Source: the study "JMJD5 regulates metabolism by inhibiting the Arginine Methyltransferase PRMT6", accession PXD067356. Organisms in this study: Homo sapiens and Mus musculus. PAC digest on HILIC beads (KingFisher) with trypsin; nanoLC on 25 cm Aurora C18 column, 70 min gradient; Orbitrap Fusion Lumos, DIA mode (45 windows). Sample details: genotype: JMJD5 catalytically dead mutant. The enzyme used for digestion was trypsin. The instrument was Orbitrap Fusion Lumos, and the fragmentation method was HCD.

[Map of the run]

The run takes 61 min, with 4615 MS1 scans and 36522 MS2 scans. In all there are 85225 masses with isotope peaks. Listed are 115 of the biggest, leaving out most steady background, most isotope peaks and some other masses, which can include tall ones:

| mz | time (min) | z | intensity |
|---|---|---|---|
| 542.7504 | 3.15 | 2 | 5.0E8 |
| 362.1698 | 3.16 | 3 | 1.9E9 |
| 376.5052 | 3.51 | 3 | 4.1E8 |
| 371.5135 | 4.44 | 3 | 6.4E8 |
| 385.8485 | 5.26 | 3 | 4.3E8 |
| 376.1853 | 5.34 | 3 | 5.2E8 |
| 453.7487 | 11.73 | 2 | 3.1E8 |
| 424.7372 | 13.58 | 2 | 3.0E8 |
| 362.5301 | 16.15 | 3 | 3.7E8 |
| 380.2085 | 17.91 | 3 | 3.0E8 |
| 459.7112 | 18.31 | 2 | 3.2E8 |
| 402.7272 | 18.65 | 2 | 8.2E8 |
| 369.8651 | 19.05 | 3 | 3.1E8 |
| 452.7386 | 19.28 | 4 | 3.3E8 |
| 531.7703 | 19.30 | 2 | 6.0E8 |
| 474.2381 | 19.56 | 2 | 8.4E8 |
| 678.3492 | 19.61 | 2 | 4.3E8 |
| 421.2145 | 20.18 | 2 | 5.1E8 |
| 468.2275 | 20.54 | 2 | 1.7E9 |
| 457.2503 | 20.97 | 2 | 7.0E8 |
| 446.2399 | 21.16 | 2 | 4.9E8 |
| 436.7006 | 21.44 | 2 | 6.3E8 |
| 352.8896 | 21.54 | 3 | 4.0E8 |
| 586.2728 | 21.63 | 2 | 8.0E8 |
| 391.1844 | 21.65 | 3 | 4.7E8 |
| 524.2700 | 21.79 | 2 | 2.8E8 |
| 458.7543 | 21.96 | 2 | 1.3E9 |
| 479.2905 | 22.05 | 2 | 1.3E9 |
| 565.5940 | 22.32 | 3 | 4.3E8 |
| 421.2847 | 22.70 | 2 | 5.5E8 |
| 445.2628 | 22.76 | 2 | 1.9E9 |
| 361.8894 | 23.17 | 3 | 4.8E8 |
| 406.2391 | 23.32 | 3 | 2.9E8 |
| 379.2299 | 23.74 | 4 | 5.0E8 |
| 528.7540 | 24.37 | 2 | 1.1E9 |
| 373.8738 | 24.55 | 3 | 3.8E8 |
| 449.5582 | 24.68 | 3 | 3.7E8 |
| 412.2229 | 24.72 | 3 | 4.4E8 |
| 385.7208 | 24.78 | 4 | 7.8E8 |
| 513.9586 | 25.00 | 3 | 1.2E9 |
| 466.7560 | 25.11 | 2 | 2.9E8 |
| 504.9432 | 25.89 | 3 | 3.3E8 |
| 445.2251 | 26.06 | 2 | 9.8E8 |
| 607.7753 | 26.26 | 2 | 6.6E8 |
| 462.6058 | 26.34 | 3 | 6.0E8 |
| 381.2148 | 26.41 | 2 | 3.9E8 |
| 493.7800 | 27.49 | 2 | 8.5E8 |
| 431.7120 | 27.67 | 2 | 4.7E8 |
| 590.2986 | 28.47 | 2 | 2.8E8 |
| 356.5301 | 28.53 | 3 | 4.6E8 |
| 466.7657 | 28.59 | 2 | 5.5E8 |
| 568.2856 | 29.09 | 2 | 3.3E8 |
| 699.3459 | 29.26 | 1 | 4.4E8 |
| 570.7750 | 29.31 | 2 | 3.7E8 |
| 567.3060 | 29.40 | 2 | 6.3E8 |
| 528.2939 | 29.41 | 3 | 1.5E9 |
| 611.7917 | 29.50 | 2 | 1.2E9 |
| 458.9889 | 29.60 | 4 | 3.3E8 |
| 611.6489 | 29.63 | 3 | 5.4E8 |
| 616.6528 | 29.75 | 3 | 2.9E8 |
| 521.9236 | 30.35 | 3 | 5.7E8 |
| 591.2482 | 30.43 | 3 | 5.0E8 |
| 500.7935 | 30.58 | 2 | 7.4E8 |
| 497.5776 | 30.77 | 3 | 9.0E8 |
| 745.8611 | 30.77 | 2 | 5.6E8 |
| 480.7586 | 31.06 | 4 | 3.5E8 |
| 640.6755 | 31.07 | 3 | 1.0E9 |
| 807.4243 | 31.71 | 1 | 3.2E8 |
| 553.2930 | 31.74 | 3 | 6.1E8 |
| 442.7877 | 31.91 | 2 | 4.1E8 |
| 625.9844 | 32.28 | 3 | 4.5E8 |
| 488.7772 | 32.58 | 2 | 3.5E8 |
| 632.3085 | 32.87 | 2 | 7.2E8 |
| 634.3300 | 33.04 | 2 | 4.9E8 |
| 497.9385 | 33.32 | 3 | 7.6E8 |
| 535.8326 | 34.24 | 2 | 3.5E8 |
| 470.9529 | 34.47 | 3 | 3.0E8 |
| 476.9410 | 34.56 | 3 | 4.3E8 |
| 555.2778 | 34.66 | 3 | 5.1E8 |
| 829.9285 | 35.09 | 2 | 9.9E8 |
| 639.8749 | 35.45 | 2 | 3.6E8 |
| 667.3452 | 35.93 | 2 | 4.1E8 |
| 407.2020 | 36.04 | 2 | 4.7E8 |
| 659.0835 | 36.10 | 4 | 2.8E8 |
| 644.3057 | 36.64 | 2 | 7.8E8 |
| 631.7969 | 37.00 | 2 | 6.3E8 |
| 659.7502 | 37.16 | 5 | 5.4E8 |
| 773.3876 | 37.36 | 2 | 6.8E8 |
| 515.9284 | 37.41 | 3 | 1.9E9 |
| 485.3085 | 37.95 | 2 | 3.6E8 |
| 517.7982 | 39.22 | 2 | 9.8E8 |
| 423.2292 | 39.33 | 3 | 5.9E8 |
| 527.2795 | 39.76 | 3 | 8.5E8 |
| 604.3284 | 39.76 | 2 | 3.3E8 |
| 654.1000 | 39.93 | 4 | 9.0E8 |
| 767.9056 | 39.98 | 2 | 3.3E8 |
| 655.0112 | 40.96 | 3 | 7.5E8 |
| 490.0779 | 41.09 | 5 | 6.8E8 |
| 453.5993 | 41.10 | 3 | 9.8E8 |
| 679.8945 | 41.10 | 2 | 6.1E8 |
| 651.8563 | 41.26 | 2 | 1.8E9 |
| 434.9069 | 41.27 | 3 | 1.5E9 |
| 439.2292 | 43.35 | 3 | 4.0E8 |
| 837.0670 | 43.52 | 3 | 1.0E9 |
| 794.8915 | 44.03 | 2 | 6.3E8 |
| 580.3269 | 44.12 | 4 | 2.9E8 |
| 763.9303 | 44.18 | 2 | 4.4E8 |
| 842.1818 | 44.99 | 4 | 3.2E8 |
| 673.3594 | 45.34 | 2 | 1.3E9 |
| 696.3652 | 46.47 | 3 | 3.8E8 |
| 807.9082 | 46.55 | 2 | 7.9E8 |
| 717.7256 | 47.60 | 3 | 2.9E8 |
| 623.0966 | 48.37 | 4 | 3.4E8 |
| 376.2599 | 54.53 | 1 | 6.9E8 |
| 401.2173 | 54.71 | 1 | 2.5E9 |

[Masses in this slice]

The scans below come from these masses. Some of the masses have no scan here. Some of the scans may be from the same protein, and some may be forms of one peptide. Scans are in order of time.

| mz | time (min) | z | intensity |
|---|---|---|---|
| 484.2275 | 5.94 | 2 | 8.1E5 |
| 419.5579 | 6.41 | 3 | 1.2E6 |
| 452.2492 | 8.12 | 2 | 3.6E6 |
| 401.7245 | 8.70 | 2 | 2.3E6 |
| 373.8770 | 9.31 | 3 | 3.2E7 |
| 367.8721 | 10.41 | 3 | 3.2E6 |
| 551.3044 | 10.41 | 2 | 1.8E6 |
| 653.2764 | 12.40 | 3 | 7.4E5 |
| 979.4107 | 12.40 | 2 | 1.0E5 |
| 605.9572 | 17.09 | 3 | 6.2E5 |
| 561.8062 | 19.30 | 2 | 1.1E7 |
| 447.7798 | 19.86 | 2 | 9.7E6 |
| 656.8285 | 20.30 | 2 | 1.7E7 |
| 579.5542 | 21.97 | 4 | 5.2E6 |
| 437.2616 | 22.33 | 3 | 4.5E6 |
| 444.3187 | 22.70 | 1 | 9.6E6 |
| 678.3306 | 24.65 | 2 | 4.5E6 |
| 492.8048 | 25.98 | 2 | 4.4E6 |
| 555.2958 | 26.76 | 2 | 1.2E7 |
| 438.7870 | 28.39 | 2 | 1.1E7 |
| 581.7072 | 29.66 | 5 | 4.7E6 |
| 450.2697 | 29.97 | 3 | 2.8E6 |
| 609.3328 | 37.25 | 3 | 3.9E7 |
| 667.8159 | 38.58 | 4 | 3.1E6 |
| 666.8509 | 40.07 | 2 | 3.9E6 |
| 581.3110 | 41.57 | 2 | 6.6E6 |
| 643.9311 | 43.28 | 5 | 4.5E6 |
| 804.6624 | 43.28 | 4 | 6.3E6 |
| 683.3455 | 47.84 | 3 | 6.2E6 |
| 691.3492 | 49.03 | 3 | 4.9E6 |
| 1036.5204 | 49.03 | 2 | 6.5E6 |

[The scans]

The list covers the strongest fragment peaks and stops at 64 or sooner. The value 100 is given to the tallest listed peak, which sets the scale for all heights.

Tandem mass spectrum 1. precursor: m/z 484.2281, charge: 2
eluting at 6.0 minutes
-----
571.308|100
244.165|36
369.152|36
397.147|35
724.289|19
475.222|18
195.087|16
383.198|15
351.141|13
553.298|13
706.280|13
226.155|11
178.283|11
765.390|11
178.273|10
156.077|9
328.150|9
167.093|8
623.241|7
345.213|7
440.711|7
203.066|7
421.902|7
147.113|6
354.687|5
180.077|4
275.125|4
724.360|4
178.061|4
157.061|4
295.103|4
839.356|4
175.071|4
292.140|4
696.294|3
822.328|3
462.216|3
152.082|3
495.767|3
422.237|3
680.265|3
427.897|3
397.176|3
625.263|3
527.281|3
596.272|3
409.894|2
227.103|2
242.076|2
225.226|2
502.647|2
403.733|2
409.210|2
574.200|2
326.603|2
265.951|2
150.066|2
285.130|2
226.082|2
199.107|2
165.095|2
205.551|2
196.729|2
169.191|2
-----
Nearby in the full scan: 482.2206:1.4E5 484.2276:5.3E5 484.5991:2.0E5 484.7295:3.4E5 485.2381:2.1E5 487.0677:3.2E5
Ion assignments: y1 +K 147.11, y2 +P 244.17, y3 +T 345.21, y5 +PE 571.31, y6^2+ +H 354.69, y7 +G 765.39, y7^2+ 383.20, y8^2+ +D 440.71, b2 +SD 203.07, b4 +GH 397.15, b6 +PE 623.24, b7 +T 724.29, y2-H2O 226.16, y5-H2O 553.30, b3-H2O 242.08, b7-H2O 706.28, a2 175.07, a4 369.15, a7 696.29, precursor-H2O^2+ 475.22, int GH-CO 167.09, int GH 195.09, int TP 199.11, int PE 227.10, int GHP 292.14, int PET 328.15
Best match: SDGHPETPK (confidence 99%)

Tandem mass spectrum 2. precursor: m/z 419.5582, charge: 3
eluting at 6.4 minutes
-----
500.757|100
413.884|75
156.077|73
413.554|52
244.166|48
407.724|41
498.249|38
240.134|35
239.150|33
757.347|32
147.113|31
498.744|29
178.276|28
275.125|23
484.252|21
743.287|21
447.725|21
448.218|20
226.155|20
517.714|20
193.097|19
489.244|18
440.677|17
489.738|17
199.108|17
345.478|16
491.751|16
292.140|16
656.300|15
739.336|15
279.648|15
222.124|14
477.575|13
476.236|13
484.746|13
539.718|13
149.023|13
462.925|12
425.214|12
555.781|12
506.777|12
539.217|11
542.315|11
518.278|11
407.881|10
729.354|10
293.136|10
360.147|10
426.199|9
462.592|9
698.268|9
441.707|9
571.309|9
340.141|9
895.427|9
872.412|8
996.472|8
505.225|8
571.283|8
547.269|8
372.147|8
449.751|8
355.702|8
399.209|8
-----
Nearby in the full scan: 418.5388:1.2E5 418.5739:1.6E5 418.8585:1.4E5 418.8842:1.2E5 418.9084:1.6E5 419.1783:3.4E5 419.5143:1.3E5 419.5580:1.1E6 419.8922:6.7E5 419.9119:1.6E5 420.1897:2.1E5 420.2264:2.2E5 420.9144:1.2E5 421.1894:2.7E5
Ion assignments: y1 +K 147.11, y2 +P 244.17, y5 +PET 571.31, y7^2+ +SR 407.72, y9^2+ +GE 500.76, b10^2+ 555.78, y2-H2O 226.16, y7-NH3^2+ 399.21, y9-H2O^2+ 491.75, b2-H2O 239.15, b2-NH3 240.13, b4-H2O 425.21, b4-NH3 426.20, b8-NH3 895.43, b8-H2O^2+ 447.73, b8-NH3^2+ 448.22, b9-NH3 996.47, b9-H2O^2+ 498.25, b9-NH3^2+ 498.74, b10-NH3^2+ 547.27, precursor-H2O^3+ 413.55, precursor-NH3^3+ 413.88, int TP 199.11, int RPET 484.25
Best match: QKGESRPETPK (confidence 98%)

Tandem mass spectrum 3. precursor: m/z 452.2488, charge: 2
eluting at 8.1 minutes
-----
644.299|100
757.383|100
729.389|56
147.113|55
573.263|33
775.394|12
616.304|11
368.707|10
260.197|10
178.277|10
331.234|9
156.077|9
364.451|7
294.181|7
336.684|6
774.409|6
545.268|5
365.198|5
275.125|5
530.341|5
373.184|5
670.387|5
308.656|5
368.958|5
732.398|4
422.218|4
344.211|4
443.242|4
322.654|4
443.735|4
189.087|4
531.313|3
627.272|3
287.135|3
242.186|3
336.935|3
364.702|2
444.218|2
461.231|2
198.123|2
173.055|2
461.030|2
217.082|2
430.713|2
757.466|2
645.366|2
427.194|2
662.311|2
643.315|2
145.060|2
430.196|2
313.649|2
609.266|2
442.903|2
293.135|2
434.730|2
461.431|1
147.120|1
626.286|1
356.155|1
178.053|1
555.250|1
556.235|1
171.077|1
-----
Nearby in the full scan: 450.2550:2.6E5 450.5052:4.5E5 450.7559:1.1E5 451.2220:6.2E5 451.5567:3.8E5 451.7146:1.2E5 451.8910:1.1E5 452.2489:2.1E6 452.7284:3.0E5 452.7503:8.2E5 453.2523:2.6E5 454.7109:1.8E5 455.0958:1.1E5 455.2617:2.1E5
Ion assignments: y1 +K 147.11, y2 +L 260.20, y3 +A 331.23, y5 +AE 531.31, y6^2+ +R 344.21, b2 +SE 217.08, b3 +R 373.18, b4 +A 444.22, b5 +E 573.26, b5^2+ 287.14, b6 +A 644.30, b6^2+ 322.65, b7 +L 757.38, y2-H2O 242.19, y6-NH3 670.39, b3-NH3 356.16, b4-NH3 427.19, b5-H2O 555.25, b5-NH3 556.24, b6-H2O 626.29, b6-NH3 627.27, b6-H2O^2+ 313.65, a2 189.09, a5 545.27, a6 616.30, a7 729.39, precursor-H2O^2+ 443.24, precursor-NH3^2+ 443.74
Best match: SERAEALK (confidence 99%)

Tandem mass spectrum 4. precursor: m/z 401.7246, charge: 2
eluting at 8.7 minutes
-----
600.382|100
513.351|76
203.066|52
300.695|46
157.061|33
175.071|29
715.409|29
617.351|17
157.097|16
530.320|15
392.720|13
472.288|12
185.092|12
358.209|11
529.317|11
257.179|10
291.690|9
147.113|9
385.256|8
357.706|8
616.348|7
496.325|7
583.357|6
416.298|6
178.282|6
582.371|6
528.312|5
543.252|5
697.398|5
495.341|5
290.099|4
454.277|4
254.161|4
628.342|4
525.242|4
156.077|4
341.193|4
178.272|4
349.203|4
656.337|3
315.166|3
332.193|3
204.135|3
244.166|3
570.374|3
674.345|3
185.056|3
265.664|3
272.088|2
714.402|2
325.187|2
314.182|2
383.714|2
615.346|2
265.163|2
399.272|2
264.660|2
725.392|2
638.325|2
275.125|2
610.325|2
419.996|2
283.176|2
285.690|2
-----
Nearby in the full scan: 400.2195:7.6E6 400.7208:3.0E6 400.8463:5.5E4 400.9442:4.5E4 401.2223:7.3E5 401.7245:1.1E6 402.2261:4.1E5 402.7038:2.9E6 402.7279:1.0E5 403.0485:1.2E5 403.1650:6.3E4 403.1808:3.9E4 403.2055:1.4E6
Ion assignments: y1 +K 147.11, y3 +RL 416.30, y4 +P 513.35, y4^2+ 257.18, y5 +S 600.38, y5^2+ 300.70, y6 +D 715.41, y6^2+ 358.21, b2 +SD 203.07, b3 +S 290.10, b5 +PR 543.25, b6 +L 656.34, y3-NH3 399.27, y4-H2O 495.34, y4-NH3 496.33, y5-H2O 582.37, y5-NH3 583.36, y5-H2O^2+ 291.69, y6-H2O 697.40, y6-H2O^2+ 349.20, b2-H2O 185.06, b3-H2O 272.09, b5-H2O 525.24, b6-H2O 638.33, a2 175.07, a6 628.34, precursor-H2O^2+ 392.72, int SP-CO 157.10, int SP 185.09, int PR 254.16, int SPR 341.19, int SPRL 454.28
Best match: SDSPRLK (confidence 99%)

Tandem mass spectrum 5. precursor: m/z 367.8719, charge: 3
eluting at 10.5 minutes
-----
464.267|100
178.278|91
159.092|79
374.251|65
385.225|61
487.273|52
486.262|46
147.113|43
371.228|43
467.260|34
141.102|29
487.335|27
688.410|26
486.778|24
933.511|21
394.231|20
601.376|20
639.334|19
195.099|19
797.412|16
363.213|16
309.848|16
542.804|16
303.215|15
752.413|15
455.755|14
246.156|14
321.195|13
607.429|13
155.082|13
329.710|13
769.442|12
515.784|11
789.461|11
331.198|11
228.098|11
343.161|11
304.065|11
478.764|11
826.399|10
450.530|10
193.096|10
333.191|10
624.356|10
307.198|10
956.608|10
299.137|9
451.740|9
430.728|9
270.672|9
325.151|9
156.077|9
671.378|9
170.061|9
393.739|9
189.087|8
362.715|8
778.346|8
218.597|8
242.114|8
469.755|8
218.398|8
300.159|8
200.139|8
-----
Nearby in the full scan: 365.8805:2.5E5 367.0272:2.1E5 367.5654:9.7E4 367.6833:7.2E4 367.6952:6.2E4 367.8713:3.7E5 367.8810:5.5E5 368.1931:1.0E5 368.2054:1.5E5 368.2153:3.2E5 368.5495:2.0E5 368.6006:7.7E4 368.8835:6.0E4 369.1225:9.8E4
Ion assignments: y1 +K 147.11, y2 +R 303.22, y3 +A 374.25, y4 +L 487.34, y5 +N 601.38, y6 +S 688.41, y7 +T 789.46, y9 +GS 933.51, y9^2+ 467.26, y10^2+ +P 515.78, y6-NH3 671.38, a2 141.10, int PGS 242.11, int PGST 343.16
Best match: APGSTSNLARK (confidence 99%)

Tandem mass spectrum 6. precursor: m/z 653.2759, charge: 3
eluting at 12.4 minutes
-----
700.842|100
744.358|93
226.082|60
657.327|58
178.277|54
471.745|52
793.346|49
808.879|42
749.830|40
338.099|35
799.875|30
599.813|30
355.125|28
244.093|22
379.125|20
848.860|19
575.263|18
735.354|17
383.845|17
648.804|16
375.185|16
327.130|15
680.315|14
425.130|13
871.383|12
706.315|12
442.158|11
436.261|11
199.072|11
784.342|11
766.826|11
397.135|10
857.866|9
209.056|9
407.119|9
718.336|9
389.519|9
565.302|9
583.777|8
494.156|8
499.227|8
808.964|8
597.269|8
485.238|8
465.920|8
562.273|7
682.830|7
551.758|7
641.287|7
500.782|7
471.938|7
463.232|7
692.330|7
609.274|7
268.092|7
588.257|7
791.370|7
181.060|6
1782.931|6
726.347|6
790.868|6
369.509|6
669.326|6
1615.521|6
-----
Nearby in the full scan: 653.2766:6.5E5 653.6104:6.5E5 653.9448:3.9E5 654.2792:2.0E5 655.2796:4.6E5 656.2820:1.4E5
Ion assignments: y7^2+ 436.26, y8^2+ +E 500.78, y9^2+ +E 565.30, y10^2+ +S[Phospho] 648.80, y11^2+ +D 706.32, y12^2+ +S 749.83, y13^2+ +S 793.35, y14^2+ +E 857.87, b2 +EN 244.09, y10-H3PO4^2+ 599.81, y11-H3PO4^2+ 657.33, y12-H3PO4^2+ 700.84, y13-H3PO4^2+ 744.36, y13-H2O^2+ 784.34, y14-H3PO4^2+ 808.88, y14-H2O^2+ 848.86, b2-H2O 226.08, b3-H2O 355.13, b4-H2O 442.16
Best match: ENESSDS[Phospho]EEEVSRPRK (confidence 99%)

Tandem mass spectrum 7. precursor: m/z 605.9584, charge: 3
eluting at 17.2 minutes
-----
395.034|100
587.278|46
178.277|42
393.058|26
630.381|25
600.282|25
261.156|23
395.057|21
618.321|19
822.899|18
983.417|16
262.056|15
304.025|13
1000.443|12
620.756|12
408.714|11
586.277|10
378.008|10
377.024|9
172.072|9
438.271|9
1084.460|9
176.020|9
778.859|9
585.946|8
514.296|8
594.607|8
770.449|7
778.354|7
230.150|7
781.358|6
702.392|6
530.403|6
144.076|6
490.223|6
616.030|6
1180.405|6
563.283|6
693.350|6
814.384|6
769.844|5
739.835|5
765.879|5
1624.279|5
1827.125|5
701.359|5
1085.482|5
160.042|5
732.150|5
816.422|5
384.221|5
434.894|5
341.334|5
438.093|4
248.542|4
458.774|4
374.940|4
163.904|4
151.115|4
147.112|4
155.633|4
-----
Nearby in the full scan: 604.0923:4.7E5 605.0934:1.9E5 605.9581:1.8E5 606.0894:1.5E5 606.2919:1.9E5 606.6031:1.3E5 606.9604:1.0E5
Ion assignments: y1 +K 147.11, y2 +N 261.16, y4 +ND 490.22, y5 +P 587.28, y7 +TK 816.42, y7^2+ 408.71, y12^2+ 701.36, y13^2+ +E 765.88, y14^2+ +N 822.90, b1 +[Carbamyl]-Q 172.07, b8 1000.44, b13^2+ 778.35, y14-NH3^2+ 814.38, b6-NH3 781.36, b8-NH3 983.42, b9-NH3 1084.46, b13-NH3^2+ 769.84, a1 144.08, precursor-NH3^3+ 600.28, b13^2+ 13C 778.86
Best match: [Carbamyl]-QNENRLSDTKPNDNK (confidence 80%); another sequence or form (confidence 20%)

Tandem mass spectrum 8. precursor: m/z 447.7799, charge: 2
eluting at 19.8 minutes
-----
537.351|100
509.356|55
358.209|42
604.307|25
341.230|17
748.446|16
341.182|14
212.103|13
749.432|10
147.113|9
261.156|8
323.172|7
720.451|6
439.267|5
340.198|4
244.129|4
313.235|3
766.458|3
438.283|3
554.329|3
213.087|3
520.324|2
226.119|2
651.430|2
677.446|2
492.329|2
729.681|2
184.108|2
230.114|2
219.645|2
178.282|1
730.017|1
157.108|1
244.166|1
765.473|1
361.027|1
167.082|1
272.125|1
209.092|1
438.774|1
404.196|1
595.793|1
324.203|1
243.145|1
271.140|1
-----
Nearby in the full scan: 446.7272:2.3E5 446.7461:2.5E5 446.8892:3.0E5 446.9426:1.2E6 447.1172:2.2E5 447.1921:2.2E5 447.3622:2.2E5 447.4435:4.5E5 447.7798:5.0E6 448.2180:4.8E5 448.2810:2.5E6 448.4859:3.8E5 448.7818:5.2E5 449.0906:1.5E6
Ion assignments: y1 +K 147.11, y2 +N 261.16, y3 +P 358.21, y5 +PV 554.33, b3 +RAI 341.23, b4 +P 438.28, b4^2+ 219.65, b5 +V 537.35, b7 +PN 748.45, y2-H2O 243.15, y2-NH3 244.13, y3-H2O 340.20, y3-NH3 341.18, b3-NH3 324.20, b5-NH3 520.32, a3 313.24, a5 509.36, a7 720.45, precursor-H2O^2+ 438.77, precursor-NH3^2+ 439.27, int PN-CO 184.11, int PN 212.10
Best match: RAIPVPNK (confidence 99%)

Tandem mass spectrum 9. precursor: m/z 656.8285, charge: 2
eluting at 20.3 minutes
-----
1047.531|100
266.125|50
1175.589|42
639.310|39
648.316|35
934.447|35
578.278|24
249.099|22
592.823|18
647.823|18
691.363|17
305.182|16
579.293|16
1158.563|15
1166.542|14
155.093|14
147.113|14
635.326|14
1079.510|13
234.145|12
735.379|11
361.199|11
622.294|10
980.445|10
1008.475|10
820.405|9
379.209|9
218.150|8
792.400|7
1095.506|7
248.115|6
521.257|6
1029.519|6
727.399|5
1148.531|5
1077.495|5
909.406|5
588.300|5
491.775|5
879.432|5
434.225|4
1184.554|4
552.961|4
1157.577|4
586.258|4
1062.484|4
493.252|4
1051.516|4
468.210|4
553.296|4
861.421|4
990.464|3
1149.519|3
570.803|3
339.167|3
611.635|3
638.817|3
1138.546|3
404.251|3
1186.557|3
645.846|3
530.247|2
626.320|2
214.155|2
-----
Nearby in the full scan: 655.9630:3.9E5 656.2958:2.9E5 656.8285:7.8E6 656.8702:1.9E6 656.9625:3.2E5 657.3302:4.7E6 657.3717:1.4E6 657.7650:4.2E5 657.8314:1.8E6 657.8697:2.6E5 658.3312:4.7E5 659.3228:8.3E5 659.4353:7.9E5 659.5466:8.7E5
Ion assignments: y1 +K 147.11, y2 +A 218.15, y3 +S 305.18, y4 +E 434.23, y5 +S 521.26, y6 +G 578.28, y7 +L 691.36, y8 +E 820.41, y9 +N 934.45, y10 +L 1047.53, y11 +Q 1175.59, y11^2+ 588.30, b2 +HQ 266.13, b3 +L 379.21, b4 +N 493.25, b5 +E 622.29, b6 +L 735.38, b7 +G 792.40, b8 +S 879.43, b9 +E 1008.48, b10 +S 1095.51, b11 +A 1166.54, y10-H2O 1029.52, y11-H2O 1157.58, y11-NH3 1158.56, y11-H2O^2+ 579.29, b2-H2O 248.12, b2-NH3 249.10, b3-H2O 361.20, b8-H2O 861.42, b9-H2O 990.46, b10-H2O 1077.50, b11-H2O 1148.53, b11-NH3 1149.52, a11 1138.55, precursor-H2O^2+ 647.82, precursor-NH3^2+ 648.32
Best match: HQLNELGSESAK (confidence 99%)

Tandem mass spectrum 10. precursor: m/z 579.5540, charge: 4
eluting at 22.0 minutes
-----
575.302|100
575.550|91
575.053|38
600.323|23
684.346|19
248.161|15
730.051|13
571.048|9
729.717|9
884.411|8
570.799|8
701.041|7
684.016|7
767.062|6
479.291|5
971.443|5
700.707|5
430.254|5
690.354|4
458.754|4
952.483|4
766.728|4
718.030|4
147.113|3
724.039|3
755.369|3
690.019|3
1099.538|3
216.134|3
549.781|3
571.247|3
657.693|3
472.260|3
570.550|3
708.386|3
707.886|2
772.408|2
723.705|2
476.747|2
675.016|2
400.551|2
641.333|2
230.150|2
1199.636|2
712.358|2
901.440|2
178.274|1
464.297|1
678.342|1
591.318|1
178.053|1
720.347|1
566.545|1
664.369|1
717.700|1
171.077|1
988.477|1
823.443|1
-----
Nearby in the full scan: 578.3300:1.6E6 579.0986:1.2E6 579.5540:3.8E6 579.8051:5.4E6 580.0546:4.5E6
Ion assignments: y1 +K 147.11, y2 +T 248.16, y7^2+ 430.25, y10 +PNE 1199.64, y10^2+ 600.32, y10^3+ 400.55, y11^2+ +K 664.37, y12^2+ +S 707.89, y12^3+ 472.26, y17^3+ 657.69, y18^3+ +E 700.71, y19^3+ +S 729.72, b8 901.44, b9 +S 988.48, b18^3+ 690.02, b19^3+ +T 723.71, y2-H2O 230.15, y10-H2O^2+ 591.32, b5-NH3 571.25, b7-NH3 755.37, b8-NH3 884.41, b9-NH3 971.44, b10-NH3 1099.54, b10-H2O^2+ 549.78, b13-NH3^2+ 720.35, precursor-H2O^4+ 575.05, precursor-NH3^4+ 575.30, precursor^3+ 772.41, int SK 216.13, precursor-NH3^4+ 13C 575.55, b18^3+ 13C 690.35, y18^3+ 13C 701.04, y12^2+ 13C 708.39, b19^3+ 13C 724.04, y19^3+ 13C 730.05
Best match: QSESRLAESKPNENRLVETK (confidence 99%)

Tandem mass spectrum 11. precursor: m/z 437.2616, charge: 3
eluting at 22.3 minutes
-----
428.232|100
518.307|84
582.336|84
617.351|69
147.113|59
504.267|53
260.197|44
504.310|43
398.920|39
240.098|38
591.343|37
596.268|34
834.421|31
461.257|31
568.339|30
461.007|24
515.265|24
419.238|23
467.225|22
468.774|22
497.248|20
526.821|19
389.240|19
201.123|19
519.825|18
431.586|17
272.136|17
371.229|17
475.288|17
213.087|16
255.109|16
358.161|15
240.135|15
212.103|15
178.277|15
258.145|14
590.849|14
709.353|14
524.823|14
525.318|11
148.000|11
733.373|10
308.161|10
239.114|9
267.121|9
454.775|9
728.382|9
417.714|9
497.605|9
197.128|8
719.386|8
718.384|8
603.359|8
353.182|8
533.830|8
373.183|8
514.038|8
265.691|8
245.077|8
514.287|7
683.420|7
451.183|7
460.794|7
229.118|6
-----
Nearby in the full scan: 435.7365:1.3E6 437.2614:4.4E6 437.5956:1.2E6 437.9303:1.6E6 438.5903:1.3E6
Ion assignments: y1 +K 147.11, y9^2+ 519.83, y10^3+ +R 398.92, b2 +DR 272.14, b4 +PQ 497.25, b7^2+ +IAR 419.24, b8^2+ +V 468.77, b9^2+ +V 518.31, b10^2+ +Q 582.34, y2-NH3 258.15, y6-NH3 683.42, b2-NH3 255.11, precursor-NH3^3+ 431.59
Best match: DRPQIARVVQK (confidence 99%)

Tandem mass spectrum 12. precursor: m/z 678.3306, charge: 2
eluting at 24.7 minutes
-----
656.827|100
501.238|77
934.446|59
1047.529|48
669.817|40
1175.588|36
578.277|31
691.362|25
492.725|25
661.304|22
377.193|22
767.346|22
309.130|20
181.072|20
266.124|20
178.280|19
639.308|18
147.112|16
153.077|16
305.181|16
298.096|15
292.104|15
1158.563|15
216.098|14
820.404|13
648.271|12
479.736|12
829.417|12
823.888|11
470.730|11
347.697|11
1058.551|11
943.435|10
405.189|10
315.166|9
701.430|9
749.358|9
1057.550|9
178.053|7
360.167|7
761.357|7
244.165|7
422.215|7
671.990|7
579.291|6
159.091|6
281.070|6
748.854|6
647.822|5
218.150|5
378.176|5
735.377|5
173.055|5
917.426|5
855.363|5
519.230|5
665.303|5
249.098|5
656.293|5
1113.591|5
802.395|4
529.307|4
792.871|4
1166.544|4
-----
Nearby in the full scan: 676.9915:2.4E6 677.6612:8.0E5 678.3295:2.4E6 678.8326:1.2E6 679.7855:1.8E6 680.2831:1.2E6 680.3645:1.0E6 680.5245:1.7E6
Compared with scan 9, this peptide measures about 43.00 Da heavier. Recurring here: that scan's y2, y3, y6, y7, y8, y9, y10 and y11. Moved by the same mass: scan 9's b2 to 309.13, b3 to 422.22, b5 to 665.30.
Ion assignments: y1 +K 147.11, y2 +A 218.15, y3 +S 305.18, y6 +GSE 578.28, y7 +L 691.36, y8 +E 820.40, y9 +N 934.45, y10 +L 1047.53, y11 +Q 1175.59, b1 +[Carbamyl]-H 181.07, b2 +Q 309.13, b3 +L 422.22, b5 +NE 665.30, y8-H2O 802.40, y9-NH3 917.43, y11-NH3 1158.56, y11-H2O^2+ 579.29, b2-NH3 292.10, b3-NH3 405.19, b4-NH3 519.23, b5-NH3 648.27, b6-NH3 761.36, a1 153.08, precursor-NH3^2+ 669.82
Best match: [Carbamyl]-HQLNELGSESAK (confidence 90%)

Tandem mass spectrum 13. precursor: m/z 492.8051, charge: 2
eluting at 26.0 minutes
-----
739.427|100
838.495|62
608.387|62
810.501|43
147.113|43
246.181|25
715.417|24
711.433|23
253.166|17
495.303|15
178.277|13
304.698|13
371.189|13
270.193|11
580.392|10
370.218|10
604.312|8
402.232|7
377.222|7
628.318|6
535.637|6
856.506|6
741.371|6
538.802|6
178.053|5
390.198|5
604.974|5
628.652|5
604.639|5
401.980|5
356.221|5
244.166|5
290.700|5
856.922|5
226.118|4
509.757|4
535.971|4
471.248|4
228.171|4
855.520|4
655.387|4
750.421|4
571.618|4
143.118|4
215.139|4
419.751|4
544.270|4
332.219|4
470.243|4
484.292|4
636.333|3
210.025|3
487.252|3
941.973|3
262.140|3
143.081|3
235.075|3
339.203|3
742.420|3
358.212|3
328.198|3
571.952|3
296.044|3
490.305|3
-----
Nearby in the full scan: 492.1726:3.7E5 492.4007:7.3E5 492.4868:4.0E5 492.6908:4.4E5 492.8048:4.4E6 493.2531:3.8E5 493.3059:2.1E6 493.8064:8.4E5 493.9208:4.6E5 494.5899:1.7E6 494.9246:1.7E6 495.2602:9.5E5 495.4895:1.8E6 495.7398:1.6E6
Ion assignments: y1 +K 147.11, y2 +V 246.18, y3 +M 377.22, y4 +L 490.31, y6 +PQ 715.42, y6^2+ 358.21, b2 +IR 270.19, b4 +PQ 495.30, b5 +L 608.39, b5^2+ 304.70, b6 +M 739.43, b6^2+ 370.22, b7 +V 838.50, b7^2+ 419.75, y2-H2O 228.17, b2-NH3 253.17, a5 580.39, a6 711.43, a7 810.50, precursor-NH3^2+ 484.29, int PQ 226.12, int PQL 339.20, int PQLM 470.24
Best match: IRPQLMVK (confidence 99%)

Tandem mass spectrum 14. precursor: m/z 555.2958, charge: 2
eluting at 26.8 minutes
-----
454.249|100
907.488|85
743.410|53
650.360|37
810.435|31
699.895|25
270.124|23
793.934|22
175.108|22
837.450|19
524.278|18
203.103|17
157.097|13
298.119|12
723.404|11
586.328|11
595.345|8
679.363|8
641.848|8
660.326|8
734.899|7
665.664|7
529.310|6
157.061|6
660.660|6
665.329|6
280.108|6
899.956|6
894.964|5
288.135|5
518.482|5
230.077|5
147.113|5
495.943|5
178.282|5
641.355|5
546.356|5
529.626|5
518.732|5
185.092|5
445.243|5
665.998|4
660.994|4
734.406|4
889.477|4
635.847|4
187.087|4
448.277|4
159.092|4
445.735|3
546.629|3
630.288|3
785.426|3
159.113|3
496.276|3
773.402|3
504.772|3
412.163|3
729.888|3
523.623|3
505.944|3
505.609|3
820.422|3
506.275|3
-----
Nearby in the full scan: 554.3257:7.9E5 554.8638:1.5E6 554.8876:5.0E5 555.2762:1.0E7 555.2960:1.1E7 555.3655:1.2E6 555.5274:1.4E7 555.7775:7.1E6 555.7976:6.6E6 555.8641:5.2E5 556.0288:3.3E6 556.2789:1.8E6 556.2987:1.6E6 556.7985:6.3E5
Ion assignments: y1 +K 147.11, y4 +STL 448.28, y5 +F 595.35, y6 +Q 723.40, y7 +S 810.44, y8 +P 907.49, y8^2+ 454.25, y9^2+ +T 504.77, b2 +TT 203.10, y8-H2O 889.48, y8-H2O^2+ 445.24, y8-NH3^2+ 445.74, b2-H2O 185.09, a2 175.11
Best match: TTPSQFSTLK (confidence 99%)

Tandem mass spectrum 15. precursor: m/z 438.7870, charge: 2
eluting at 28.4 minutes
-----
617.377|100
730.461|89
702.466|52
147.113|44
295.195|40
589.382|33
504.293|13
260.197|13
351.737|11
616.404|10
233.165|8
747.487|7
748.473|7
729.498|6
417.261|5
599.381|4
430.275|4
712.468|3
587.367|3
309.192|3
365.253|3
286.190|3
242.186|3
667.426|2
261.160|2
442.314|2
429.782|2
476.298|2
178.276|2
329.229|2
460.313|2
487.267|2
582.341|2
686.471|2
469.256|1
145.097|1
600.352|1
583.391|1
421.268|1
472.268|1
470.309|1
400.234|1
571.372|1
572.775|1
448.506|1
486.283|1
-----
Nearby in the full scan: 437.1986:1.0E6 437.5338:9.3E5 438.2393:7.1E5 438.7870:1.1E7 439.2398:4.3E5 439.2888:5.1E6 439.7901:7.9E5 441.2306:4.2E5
Ion assignments: y1 +K 147.11, y2 +I 260.20, y4 +SI 460.31, y6 +LR 729.50, y6^2+ 365.25, b2 +FL 261.16, b3 +R 417.26, b4 +S 504.29, b5 +I 617.38, b5^2+ 309.19, b6 +I 730.46, y2-H2O 242.19, y6-NH3 712.47, b3-NH3 400.23, b4-H2O 486.28, b4-NH3 487.27, b5-NH3 600.35, a2 233.17, a4 476.30, a5 589.38, a6 702.47, precursor-H2O^2+ 429.78, precursor-NH3^2+ 430.28, int LRSI 470.31
Best match: FLRSIIK (confidence 95%)

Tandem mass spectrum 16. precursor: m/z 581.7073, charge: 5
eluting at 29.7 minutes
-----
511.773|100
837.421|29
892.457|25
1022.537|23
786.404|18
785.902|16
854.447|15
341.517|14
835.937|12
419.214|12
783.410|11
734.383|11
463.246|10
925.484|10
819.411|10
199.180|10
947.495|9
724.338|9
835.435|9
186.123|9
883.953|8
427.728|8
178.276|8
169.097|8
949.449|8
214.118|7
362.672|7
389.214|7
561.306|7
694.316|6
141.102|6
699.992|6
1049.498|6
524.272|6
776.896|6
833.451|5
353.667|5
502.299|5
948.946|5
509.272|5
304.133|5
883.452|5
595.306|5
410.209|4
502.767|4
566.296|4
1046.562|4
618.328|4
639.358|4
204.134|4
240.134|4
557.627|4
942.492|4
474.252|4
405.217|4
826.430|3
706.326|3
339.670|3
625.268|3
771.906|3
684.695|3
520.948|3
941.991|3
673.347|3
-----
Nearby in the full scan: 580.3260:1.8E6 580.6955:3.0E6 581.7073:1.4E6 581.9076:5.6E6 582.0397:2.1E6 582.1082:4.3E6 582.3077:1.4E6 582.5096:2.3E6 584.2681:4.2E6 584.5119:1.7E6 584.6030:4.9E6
Ion assignments: y2 +GK 204.13, y4 +GQ 389.21, y5 +L 502.30, y6 +H 639.36, y8 +GS 783.41, y9 +A 854.45, y9^2+ 427.73, y10 +A 925.48, y10^2+ 463.25, y11 +P 1022.54, y11^2+ 511.77, y11^3+ 341.52, y12^2+ +V 561.31, y13^2+ +N 618.33, b5 625.27, b6 +V 724.34, b6^2+ 362.67, b7 +L 837.42, b7^2+ 419.21, b9 +PD 1049.50, b12^2+ +KPA 673.35, b15^2+ +PGA 785.90, b15^3+ 524.27, b16^2+ +V 835.44, b17^2+ +N 892.46, b17^3+ 595.31, b18^2+ +V 941.99, y2-H2O 186.12, y11-H2O^2+ 502.77, y17-NH3^2+ 771.91, b5-H2O^2+ 304.13, b6-H2O 706.33, b6-H2O^2+ 353.67, b7-H2O 819.41, b7-H2O^2+ 410.21, b15-H2O^2+ 776.90, b16-H2O^2+ 826.43, b17-H2O^2+ 883.45, b17-NH3^2+ 883.95, int PA-CO 141.10, int PA 169.10, int VN 214.12, int PAA 240.13, int PDKPA 509.27, b15^2+ 13C 786.40, b16^2+ 13C 835.94, b18^2+ 13C 942.49
Best match: ESHRDVLPDKPAPGAVNVPAAGSHLGQGK (confidence 99%)

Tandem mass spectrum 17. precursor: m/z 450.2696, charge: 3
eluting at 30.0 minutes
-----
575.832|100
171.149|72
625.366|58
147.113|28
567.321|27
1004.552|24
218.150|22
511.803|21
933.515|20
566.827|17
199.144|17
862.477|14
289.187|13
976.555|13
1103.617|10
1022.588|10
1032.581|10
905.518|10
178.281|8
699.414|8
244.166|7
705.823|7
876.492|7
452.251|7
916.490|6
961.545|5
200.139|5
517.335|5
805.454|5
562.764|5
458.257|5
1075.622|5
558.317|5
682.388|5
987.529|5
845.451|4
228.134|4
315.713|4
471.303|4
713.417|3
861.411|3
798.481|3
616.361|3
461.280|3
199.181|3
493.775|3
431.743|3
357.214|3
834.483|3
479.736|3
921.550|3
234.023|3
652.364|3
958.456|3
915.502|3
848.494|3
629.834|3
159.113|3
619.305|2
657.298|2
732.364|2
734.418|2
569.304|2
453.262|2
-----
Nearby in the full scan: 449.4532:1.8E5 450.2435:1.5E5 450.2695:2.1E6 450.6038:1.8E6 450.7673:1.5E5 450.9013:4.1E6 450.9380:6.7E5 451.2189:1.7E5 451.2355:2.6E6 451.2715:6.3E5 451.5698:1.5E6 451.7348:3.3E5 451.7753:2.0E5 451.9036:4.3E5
Ion assignments: y1 +K 147.11, y2 +A 218.15, y3 +A 289.19, y4 +Y 452.25, y6 +SL 652.36, y8 +LR 921.55, y8^2+ 461.28, y9^2+ +T 511.80, y10^2+ +Q 575.83, y11^2+ +V 625.37, b2 +VV 199.14, y2-H2O 200.14, y10-H2O^2+ 566.83, y10-NH3^2+ 567.32, y11-H2O^2+ 616.36, a2 171.15, int VQ 228.13
Best match: VVQTLRSLYAAK (confidence 99%)

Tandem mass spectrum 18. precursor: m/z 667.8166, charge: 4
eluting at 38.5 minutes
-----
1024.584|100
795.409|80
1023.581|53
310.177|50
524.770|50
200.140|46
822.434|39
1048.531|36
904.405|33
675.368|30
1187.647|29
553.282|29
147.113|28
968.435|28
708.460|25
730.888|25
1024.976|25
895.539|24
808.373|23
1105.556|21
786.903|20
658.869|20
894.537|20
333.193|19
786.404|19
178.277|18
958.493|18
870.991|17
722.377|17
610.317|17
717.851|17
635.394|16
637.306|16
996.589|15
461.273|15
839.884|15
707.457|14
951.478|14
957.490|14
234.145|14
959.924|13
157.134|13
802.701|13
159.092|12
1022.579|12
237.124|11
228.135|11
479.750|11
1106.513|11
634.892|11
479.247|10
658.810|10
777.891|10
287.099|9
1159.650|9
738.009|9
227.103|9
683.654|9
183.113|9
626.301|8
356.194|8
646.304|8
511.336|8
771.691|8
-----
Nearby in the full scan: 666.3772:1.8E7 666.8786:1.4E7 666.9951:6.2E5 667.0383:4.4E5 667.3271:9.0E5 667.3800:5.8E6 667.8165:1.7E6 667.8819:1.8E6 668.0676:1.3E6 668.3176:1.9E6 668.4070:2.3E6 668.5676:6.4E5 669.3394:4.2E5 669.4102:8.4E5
Ion assignments: y1 +K 147.11, y2 +W 333.19, y11^2+ 717.85, y13^2+ +ED 839.88, y14^2+ +E 904.41, y15^2+ +Q 968.44, y16^2+ +L 1024.98, y16^3+ 683.65, y17^2+ +Y 1106.51, y17^3+ 738.01, y18^3+ +T 771.69, b2 +NL 228.14, b3 +Q 356.19, y10-NH3^2+ 658.81, y15-NH3^2+ 959.92, a2 200.14, imm W 159.09
Best match: NLQTYLQEEDTRMQQADRDWK (confidence 99%)

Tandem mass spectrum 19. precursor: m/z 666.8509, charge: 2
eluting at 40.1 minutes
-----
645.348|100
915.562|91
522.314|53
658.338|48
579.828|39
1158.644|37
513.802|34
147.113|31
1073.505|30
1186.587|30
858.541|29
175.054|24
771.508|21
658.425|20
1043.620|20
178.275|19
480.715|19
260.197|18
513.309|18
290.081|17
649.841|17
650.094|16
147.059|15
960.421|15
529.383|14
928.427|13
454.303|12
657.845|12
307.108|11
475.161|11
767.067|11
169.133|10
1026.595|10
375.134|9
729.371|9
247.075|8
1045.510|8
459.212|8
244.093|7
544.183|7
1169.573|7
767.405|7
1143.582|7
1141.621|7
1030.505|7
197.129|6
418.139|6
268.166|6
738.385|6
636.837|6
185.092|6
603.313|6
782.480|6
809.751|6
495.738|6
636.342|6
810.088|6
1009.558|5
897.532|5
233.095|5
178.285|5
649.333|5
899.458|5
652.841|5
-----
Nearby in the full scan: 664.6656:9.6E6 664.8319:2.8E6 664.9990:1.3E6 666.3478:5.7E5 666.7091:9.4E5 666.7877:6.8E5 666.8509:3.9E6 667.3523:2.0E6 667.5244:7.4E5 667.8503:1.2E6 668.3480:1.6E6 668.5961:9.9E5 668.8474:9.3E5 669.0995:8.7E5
Ion assignments: y1 +K 147.11, y2 +L 260.20, y4 +RI 529.38, y5 +E 658.43, y6 +I 771.51, y7 +S 858.54, y8 +G 915.56, y9 +Q 1043.62, y9^2+ 522.31, y10 +D 1158.64, y10^2+ 579.83, b1 +[Carbamyl]-M 175.05, b2 +D 290.08, b3 +Q 418.14, b4 +G 475.16, b8 960.42, b8^2+ 480.72, b9 +I 1073.51, b10 +L 1186.59, y9-NH3 1026.60, y9-H2O^2+ 513.31, y9-NH3^2+ 513.80, y10-NH3 1141.62, b5-H2O 544.18, b10-NH3 1169.57, a1 147.06, a9 1045.51, precursor-H2O^2+ 657.85, precursor-NH3^2+ 658.34, int DQ 244.09
Best match: [Carbamyl]-MDQGSIERILK (confidence 90%)

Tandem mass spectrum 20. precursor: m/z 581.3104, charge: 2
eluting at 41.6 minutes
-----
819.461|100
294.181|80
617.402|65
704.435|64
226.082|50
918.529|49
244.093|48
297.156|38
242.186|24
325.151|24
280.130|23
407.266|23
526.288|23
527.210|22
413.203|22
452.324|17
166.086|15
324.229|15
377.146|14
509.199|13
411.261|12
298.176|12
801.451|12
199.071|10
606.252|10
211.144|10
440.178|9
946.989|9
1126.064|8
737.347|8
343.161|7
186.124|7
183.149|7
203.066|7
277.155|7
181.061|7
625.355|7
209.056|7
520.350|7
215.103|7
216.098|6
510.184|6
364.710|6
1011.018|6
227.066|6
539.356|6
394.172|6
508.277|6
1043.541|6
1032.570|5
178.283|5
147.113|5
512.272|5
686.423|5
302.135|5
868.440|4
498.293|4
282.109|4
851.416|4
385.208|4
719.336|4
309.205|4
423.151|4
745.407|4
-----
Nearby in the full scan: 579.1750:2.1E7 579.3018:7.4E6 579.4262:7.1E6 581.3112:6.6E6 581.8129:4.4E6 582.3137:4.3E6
Ion assignments: y1 +F 166.09, y2 +K 294.18, y3 +L 407.27, y4 +L 520.35, y5 +P 617.40, y5^2+ 309.21, y6 +S 704.44, y7 +D 819.46, y8 +V 918.53, y9 +N 1032.57, b2 +EN 244.09, b3 +V 343.16, b8 868.44, y2-NH3 277.16, y6-H2O 686.42, y7-H2O 801.45, y9-NH3^2+ 508.28, b2-H2O 226.08, b2-NH3 227.07, b3-H2O 325.15, b4-H2O 440.18, b5-H2O 527.21, b7-H2O 737.35, b8-NH3 851.42, a2 216.10, int PL-CO 183.15, int DS 203.07, int PL 211.14, int VD 215.10, int LK 242.19, int SPL 298.18, int VDS 302.14, int PLL 324.23, int SPLL 411.26, int DSPL 413.20, int PLLK 452.32
Best match: ENVDSPLLKF (confidence 99%)

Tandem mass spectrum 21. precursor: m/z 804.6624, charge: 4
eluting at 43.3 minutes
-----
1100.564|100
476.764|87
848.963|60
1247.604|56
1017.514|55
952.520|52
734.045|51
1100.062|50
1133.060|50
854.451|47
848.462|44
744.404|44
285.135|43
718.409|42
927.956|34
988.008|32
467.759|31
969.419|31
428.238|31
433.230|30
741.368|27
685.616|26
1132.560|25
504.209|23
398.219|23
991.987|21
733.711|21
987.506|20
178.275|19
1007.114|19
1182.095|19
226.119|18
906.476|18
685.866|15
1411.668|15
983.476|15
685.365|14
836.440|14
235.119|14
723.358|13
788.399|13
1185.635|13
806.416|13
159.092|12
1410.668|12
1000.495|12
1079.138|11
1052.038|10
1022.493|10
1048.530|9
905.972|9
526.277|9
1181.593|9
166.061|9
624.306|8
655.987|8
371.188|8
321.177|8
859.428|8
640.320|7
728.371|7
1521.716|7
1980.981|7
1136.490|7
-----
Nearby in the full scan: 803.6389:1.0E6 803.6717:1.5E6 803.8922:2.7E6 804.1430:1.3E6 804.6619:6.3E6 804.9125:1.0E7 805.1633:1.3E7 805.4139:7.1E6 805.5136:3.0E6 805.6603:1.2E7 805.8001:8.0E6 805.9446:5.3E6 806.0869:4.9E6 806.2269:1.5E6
Ion assignments: y3 +SSK 321.18, y8 718.41, y9^2+ +H 428.24, y10 +P 952.52, y10^2+ 476.76, y16^2+ 848.46, y17^2+ +D 905.97, y18^2+ +Y 987.51, y20^2+ +PQ 1100.06, y20^3+ 733.71, y21^2+ +Y 1181.59, b2 +FH 285.14, b3 +L 398.22, b4 +Q 526.28, b5 +N 640.32, b6 +T 741.37, b6^2+ 371.19, b7 +L 854.45, b8 +Y 1017.51, b18^2+ 1132.56, y10-H2O^2+ 467.76, b6-H2O 723.36, b7-H2O 836.44, b8-NH3 1000.50, int PQ 226.12, int PH 235.12, int PQYD 504.21, int PVYRLD 744.40, y20^3+ 13C 734.05, y16^2+ 13C 848.96, y17^2+ 13C 906.48, y18^2+ 13C 988.01, y20^2+ 13C 1100.56, b18^2+ 13C 1133.06, y21^2+ 13C 1182.10
Best match: FHLQNTLYPQYDPVYRLDPHGGGLLSSK (confidence 99%)

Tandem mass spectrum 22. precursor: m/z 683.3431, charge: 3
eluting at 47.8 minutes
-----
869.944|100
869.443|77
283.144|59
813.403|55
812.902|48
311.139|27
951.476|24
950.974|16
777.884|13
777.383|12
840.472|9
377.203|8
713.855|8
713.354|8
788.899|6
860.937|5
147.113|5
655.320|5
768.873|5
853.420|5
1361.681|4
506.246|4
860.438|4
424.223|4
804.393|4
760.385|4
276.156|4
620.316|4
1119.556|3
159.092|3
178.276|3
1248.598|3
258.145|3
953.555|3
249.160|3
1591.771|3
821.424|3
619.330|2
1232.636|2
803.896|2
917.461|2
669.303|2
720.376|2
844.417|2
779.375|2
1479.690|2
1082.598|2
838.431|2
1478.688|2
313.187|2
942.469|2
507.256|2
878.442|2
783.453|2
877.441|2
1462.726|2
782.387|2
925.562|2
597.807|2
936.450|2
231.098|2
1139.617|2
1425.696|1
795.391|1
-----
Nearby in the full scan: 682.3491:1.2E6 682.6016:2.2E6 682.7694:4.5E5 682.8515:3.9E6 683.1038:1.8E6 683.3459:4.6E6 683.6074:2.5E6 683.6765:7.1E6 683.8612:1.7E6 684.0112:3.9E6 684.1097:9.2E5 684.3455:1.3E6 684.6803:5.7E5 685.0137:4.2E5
Ion assignments: y1 +K 147.11, y2 +E 276.16, y3 +T 377.20, y4 +E 506.25, y5 +L 619.33, y6 +T 720.38, y7 +T 821.42, y8 +D 936.45, y10^2+ +FR 620.32, y11 +W 1425.70, y11^2+ 713.35, y12^2+ +Q 777.38, y13^2+ +A 812.90, y14^2+ +I 869.44, y15^2+ +Y 950.97, b2 +FY 311.14, b3 +I 424.22, y2-H2O 258.15, y7-NH3 804.39, y12-NH3^2+ 768.87, y13-H2O^2+ 803.90, y14-H2O^2+ 860.44, y14-NH3^2+ 860.94, a2 283.14, int ET 231.10, int IAQ 313.19, imm W 159.09, y11^2+ 13C 713.86, y12^2+ 13C 777.88, y13^2+ 13C 813.40, y14^2+ 13C 869.94, y15^2+ 13C 951.48
Best match: FYIAQWFRDTTLETEK (confidence 99%)

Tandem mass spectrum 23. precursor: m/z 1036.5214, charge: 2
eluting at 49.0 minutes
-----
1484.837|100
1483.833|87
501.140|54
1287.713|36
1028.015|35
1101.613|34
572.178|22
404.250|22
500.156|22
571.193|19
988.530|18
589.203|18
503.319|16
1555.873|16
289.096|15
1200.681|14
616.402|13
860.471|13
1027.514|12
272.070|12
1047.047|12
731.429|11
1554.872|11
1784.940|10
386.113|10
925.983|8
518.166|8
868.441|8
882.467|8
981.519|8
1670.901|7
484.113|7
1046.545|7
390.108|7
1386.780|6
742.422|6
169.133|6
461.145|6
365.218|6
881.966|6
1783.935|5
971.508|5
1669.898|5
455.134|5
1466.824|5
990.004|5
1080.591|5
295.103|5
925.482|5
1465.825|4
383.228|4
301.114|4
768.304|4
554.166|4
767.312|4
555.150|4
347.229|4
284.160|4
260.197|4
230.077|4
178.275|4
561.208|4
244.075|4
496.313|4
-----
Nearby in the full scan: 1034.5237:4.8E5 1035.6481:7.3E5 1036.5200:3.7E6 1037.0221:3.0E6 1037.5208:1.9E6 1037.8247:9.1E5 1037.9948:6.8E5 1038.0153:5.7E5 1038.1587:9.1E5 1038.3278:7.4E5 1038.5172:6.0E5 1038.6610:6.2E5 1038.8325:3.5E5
Ion assignments: y2 +LK 260.20, y3 +S 347.23, y4 +G 404.25, y5 +V 503.32, y6 +I 616.40, y7 +D 731.43, y8 +E 860.47, y9 +Q 988.53, y10 +L 1101.61, y11 +V 1200.68, y12 +S 1287.71, y13 +V 1386.78, y14 +P 1483.83, y14^2+ 742.42, y15 +A 1554.87, y16 +D 1669.90, y17 +N 1783.94, b2 +QC[Carbamidomethyl] 289.10, b4 +ND 518.17, b5 +A 589.20, y9-NH3 971.51, y14-H2O 1465.83, b2-NH3 272.07, b3-NH3 386.11, b4-H2O 500.16, b4-NH3 501.14, b5-H2O 571.19, b5-NH3 572.18, b7-H2O 767.31, b7-NH3 768.30, a5 561.21, precursor-H2O^2+ 1027.51, precursor-NH3^2+ 1028.02, int ND 230.08, int PVS 284.16, int NDA 301.11, int PVSV 383.23, int C[Carbamidomethyl]ND 390.11, int C[Carbamidomethyl]NDA 461.15, int PVSVL 496.31, y14-H2O 13C 1466.82, y14 13C 1484.84, y15 13C 1555.87, y16 13C 1670.90, y17 13C 1784.94
Best match: QC[Carbamidomethyl]NDAPVSVLQEDIVGSLK (confidence 99%)

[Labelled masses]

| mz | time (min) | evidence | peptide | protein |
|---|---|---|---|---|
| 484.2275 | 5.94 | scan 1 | SDGHPETPK | NIPBL |
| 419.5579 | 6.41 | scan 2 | QKGESRPETPK | NIPBL |
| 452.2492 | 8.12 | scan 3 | SERAEALK | NIPBL |
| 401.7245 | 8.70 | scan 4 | SDSPRLK | NIPBL |
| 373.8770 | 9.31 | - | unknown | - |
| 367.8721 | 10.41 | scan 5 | APGSTSNLARK | GTSE1 |
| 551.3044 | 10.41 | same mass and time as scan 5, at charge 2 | APGSTSNLARK | GTSE1 |
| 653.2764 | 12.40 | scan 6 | ENESSDS[Phospho]EEEVSRPRK | NIPBL |
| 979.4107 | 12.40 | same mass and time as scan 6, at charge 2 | ENESSDS[Phospho]EEEVSRPRK | NIPBL |
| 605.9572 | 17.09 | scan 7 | [Carbamyl]-QNENRLSDTKPNDNK (uncertain) | NIPBL, if the peptide is right |
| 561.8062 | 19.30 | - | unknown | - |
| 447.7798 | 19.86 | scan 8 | RAIPVPNK | GTSE1 |
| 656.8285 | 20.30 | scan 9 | HQLNELGSESAK | NIPBL |
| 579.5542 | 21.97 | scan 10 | QSESRLAESKPNENRLVETK | NIPBL |
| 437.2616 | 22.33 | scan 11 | DRPQIARVVQK | NIPBL |
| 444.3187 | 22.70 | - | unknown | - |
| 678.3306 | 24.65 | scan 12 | [Carbamyl]-HQLNELGSESAK | NIPBL |
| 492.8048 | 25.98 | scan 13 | IRPQLMVK | NIPBL |
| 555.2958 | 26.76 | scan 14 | TTPSQFSTLK | NIPBL |
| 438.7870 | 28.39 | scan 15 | FLRSIIK | NIPBL |
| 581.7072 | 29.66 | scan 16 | ESHRDVLPDKPAPGAVNVPAAGSHLGQGK | GTSE1 |
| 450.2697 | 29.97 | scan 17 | VVQTLRSLYAAK | NIPBL |
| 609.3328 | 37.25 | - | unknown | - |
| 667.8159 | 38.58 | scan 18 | NLQTYLQEEDTRMQQADRDWK | NIPBL |
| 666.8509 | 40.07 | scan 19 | [Carbamyl]-MDQGSIERILK | NIPBL |
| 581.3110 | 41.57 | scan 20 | ENVDSPLLKF | GTSE1 |
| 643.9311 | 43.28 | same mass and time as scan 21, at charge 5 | FHLQNTLYPQYDPVYRLDPHGGGLLSSK | NIPBL |
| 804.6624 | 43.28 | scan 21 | FHLQNTLYPQYDPVYRLDPHGGGLLSSK | NIPBL |
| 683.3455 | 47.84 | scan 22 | FYIAQWFRDTTLETEK | NIPBL |
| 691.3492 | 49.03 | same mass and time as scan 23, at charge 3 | QC[Carbamidomethyl]NDAPVSVLQEDIVGSLK | NIPBL |
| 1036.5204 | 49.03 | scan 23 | QC[Carbamidomethyl]NDAPVSVLQEDIVGSLK | NIPBL |

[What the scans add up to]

- Scans 1, 2, 3, 4, 6, 9, 10, 11, 12, 13, 14, 15, 17, 18, 19, 21, 22 and 23: 17 peptides of Nipped-B-like protein (NIPBL, Q6KC79). These scans cover residues 572-590, 615-634, 705-715, 718-726, 788-802, 1236-1247, 1342-1369, 1629-1639, 1675-1690, 1726-1742, 2015-2022, 2236-2256, 2487-2502, 2720-2730 and 2788-2799 of its 2804 residues. Scan 7 may belong here too.
- Scans 5, 8, 16 and 20: 4 peptides of G2 and S phase-expressed protein 1 (GTSE1, Q9NYZ3). These scans cover residues 273-309, 319-329 and 730-739 of its 739 residues.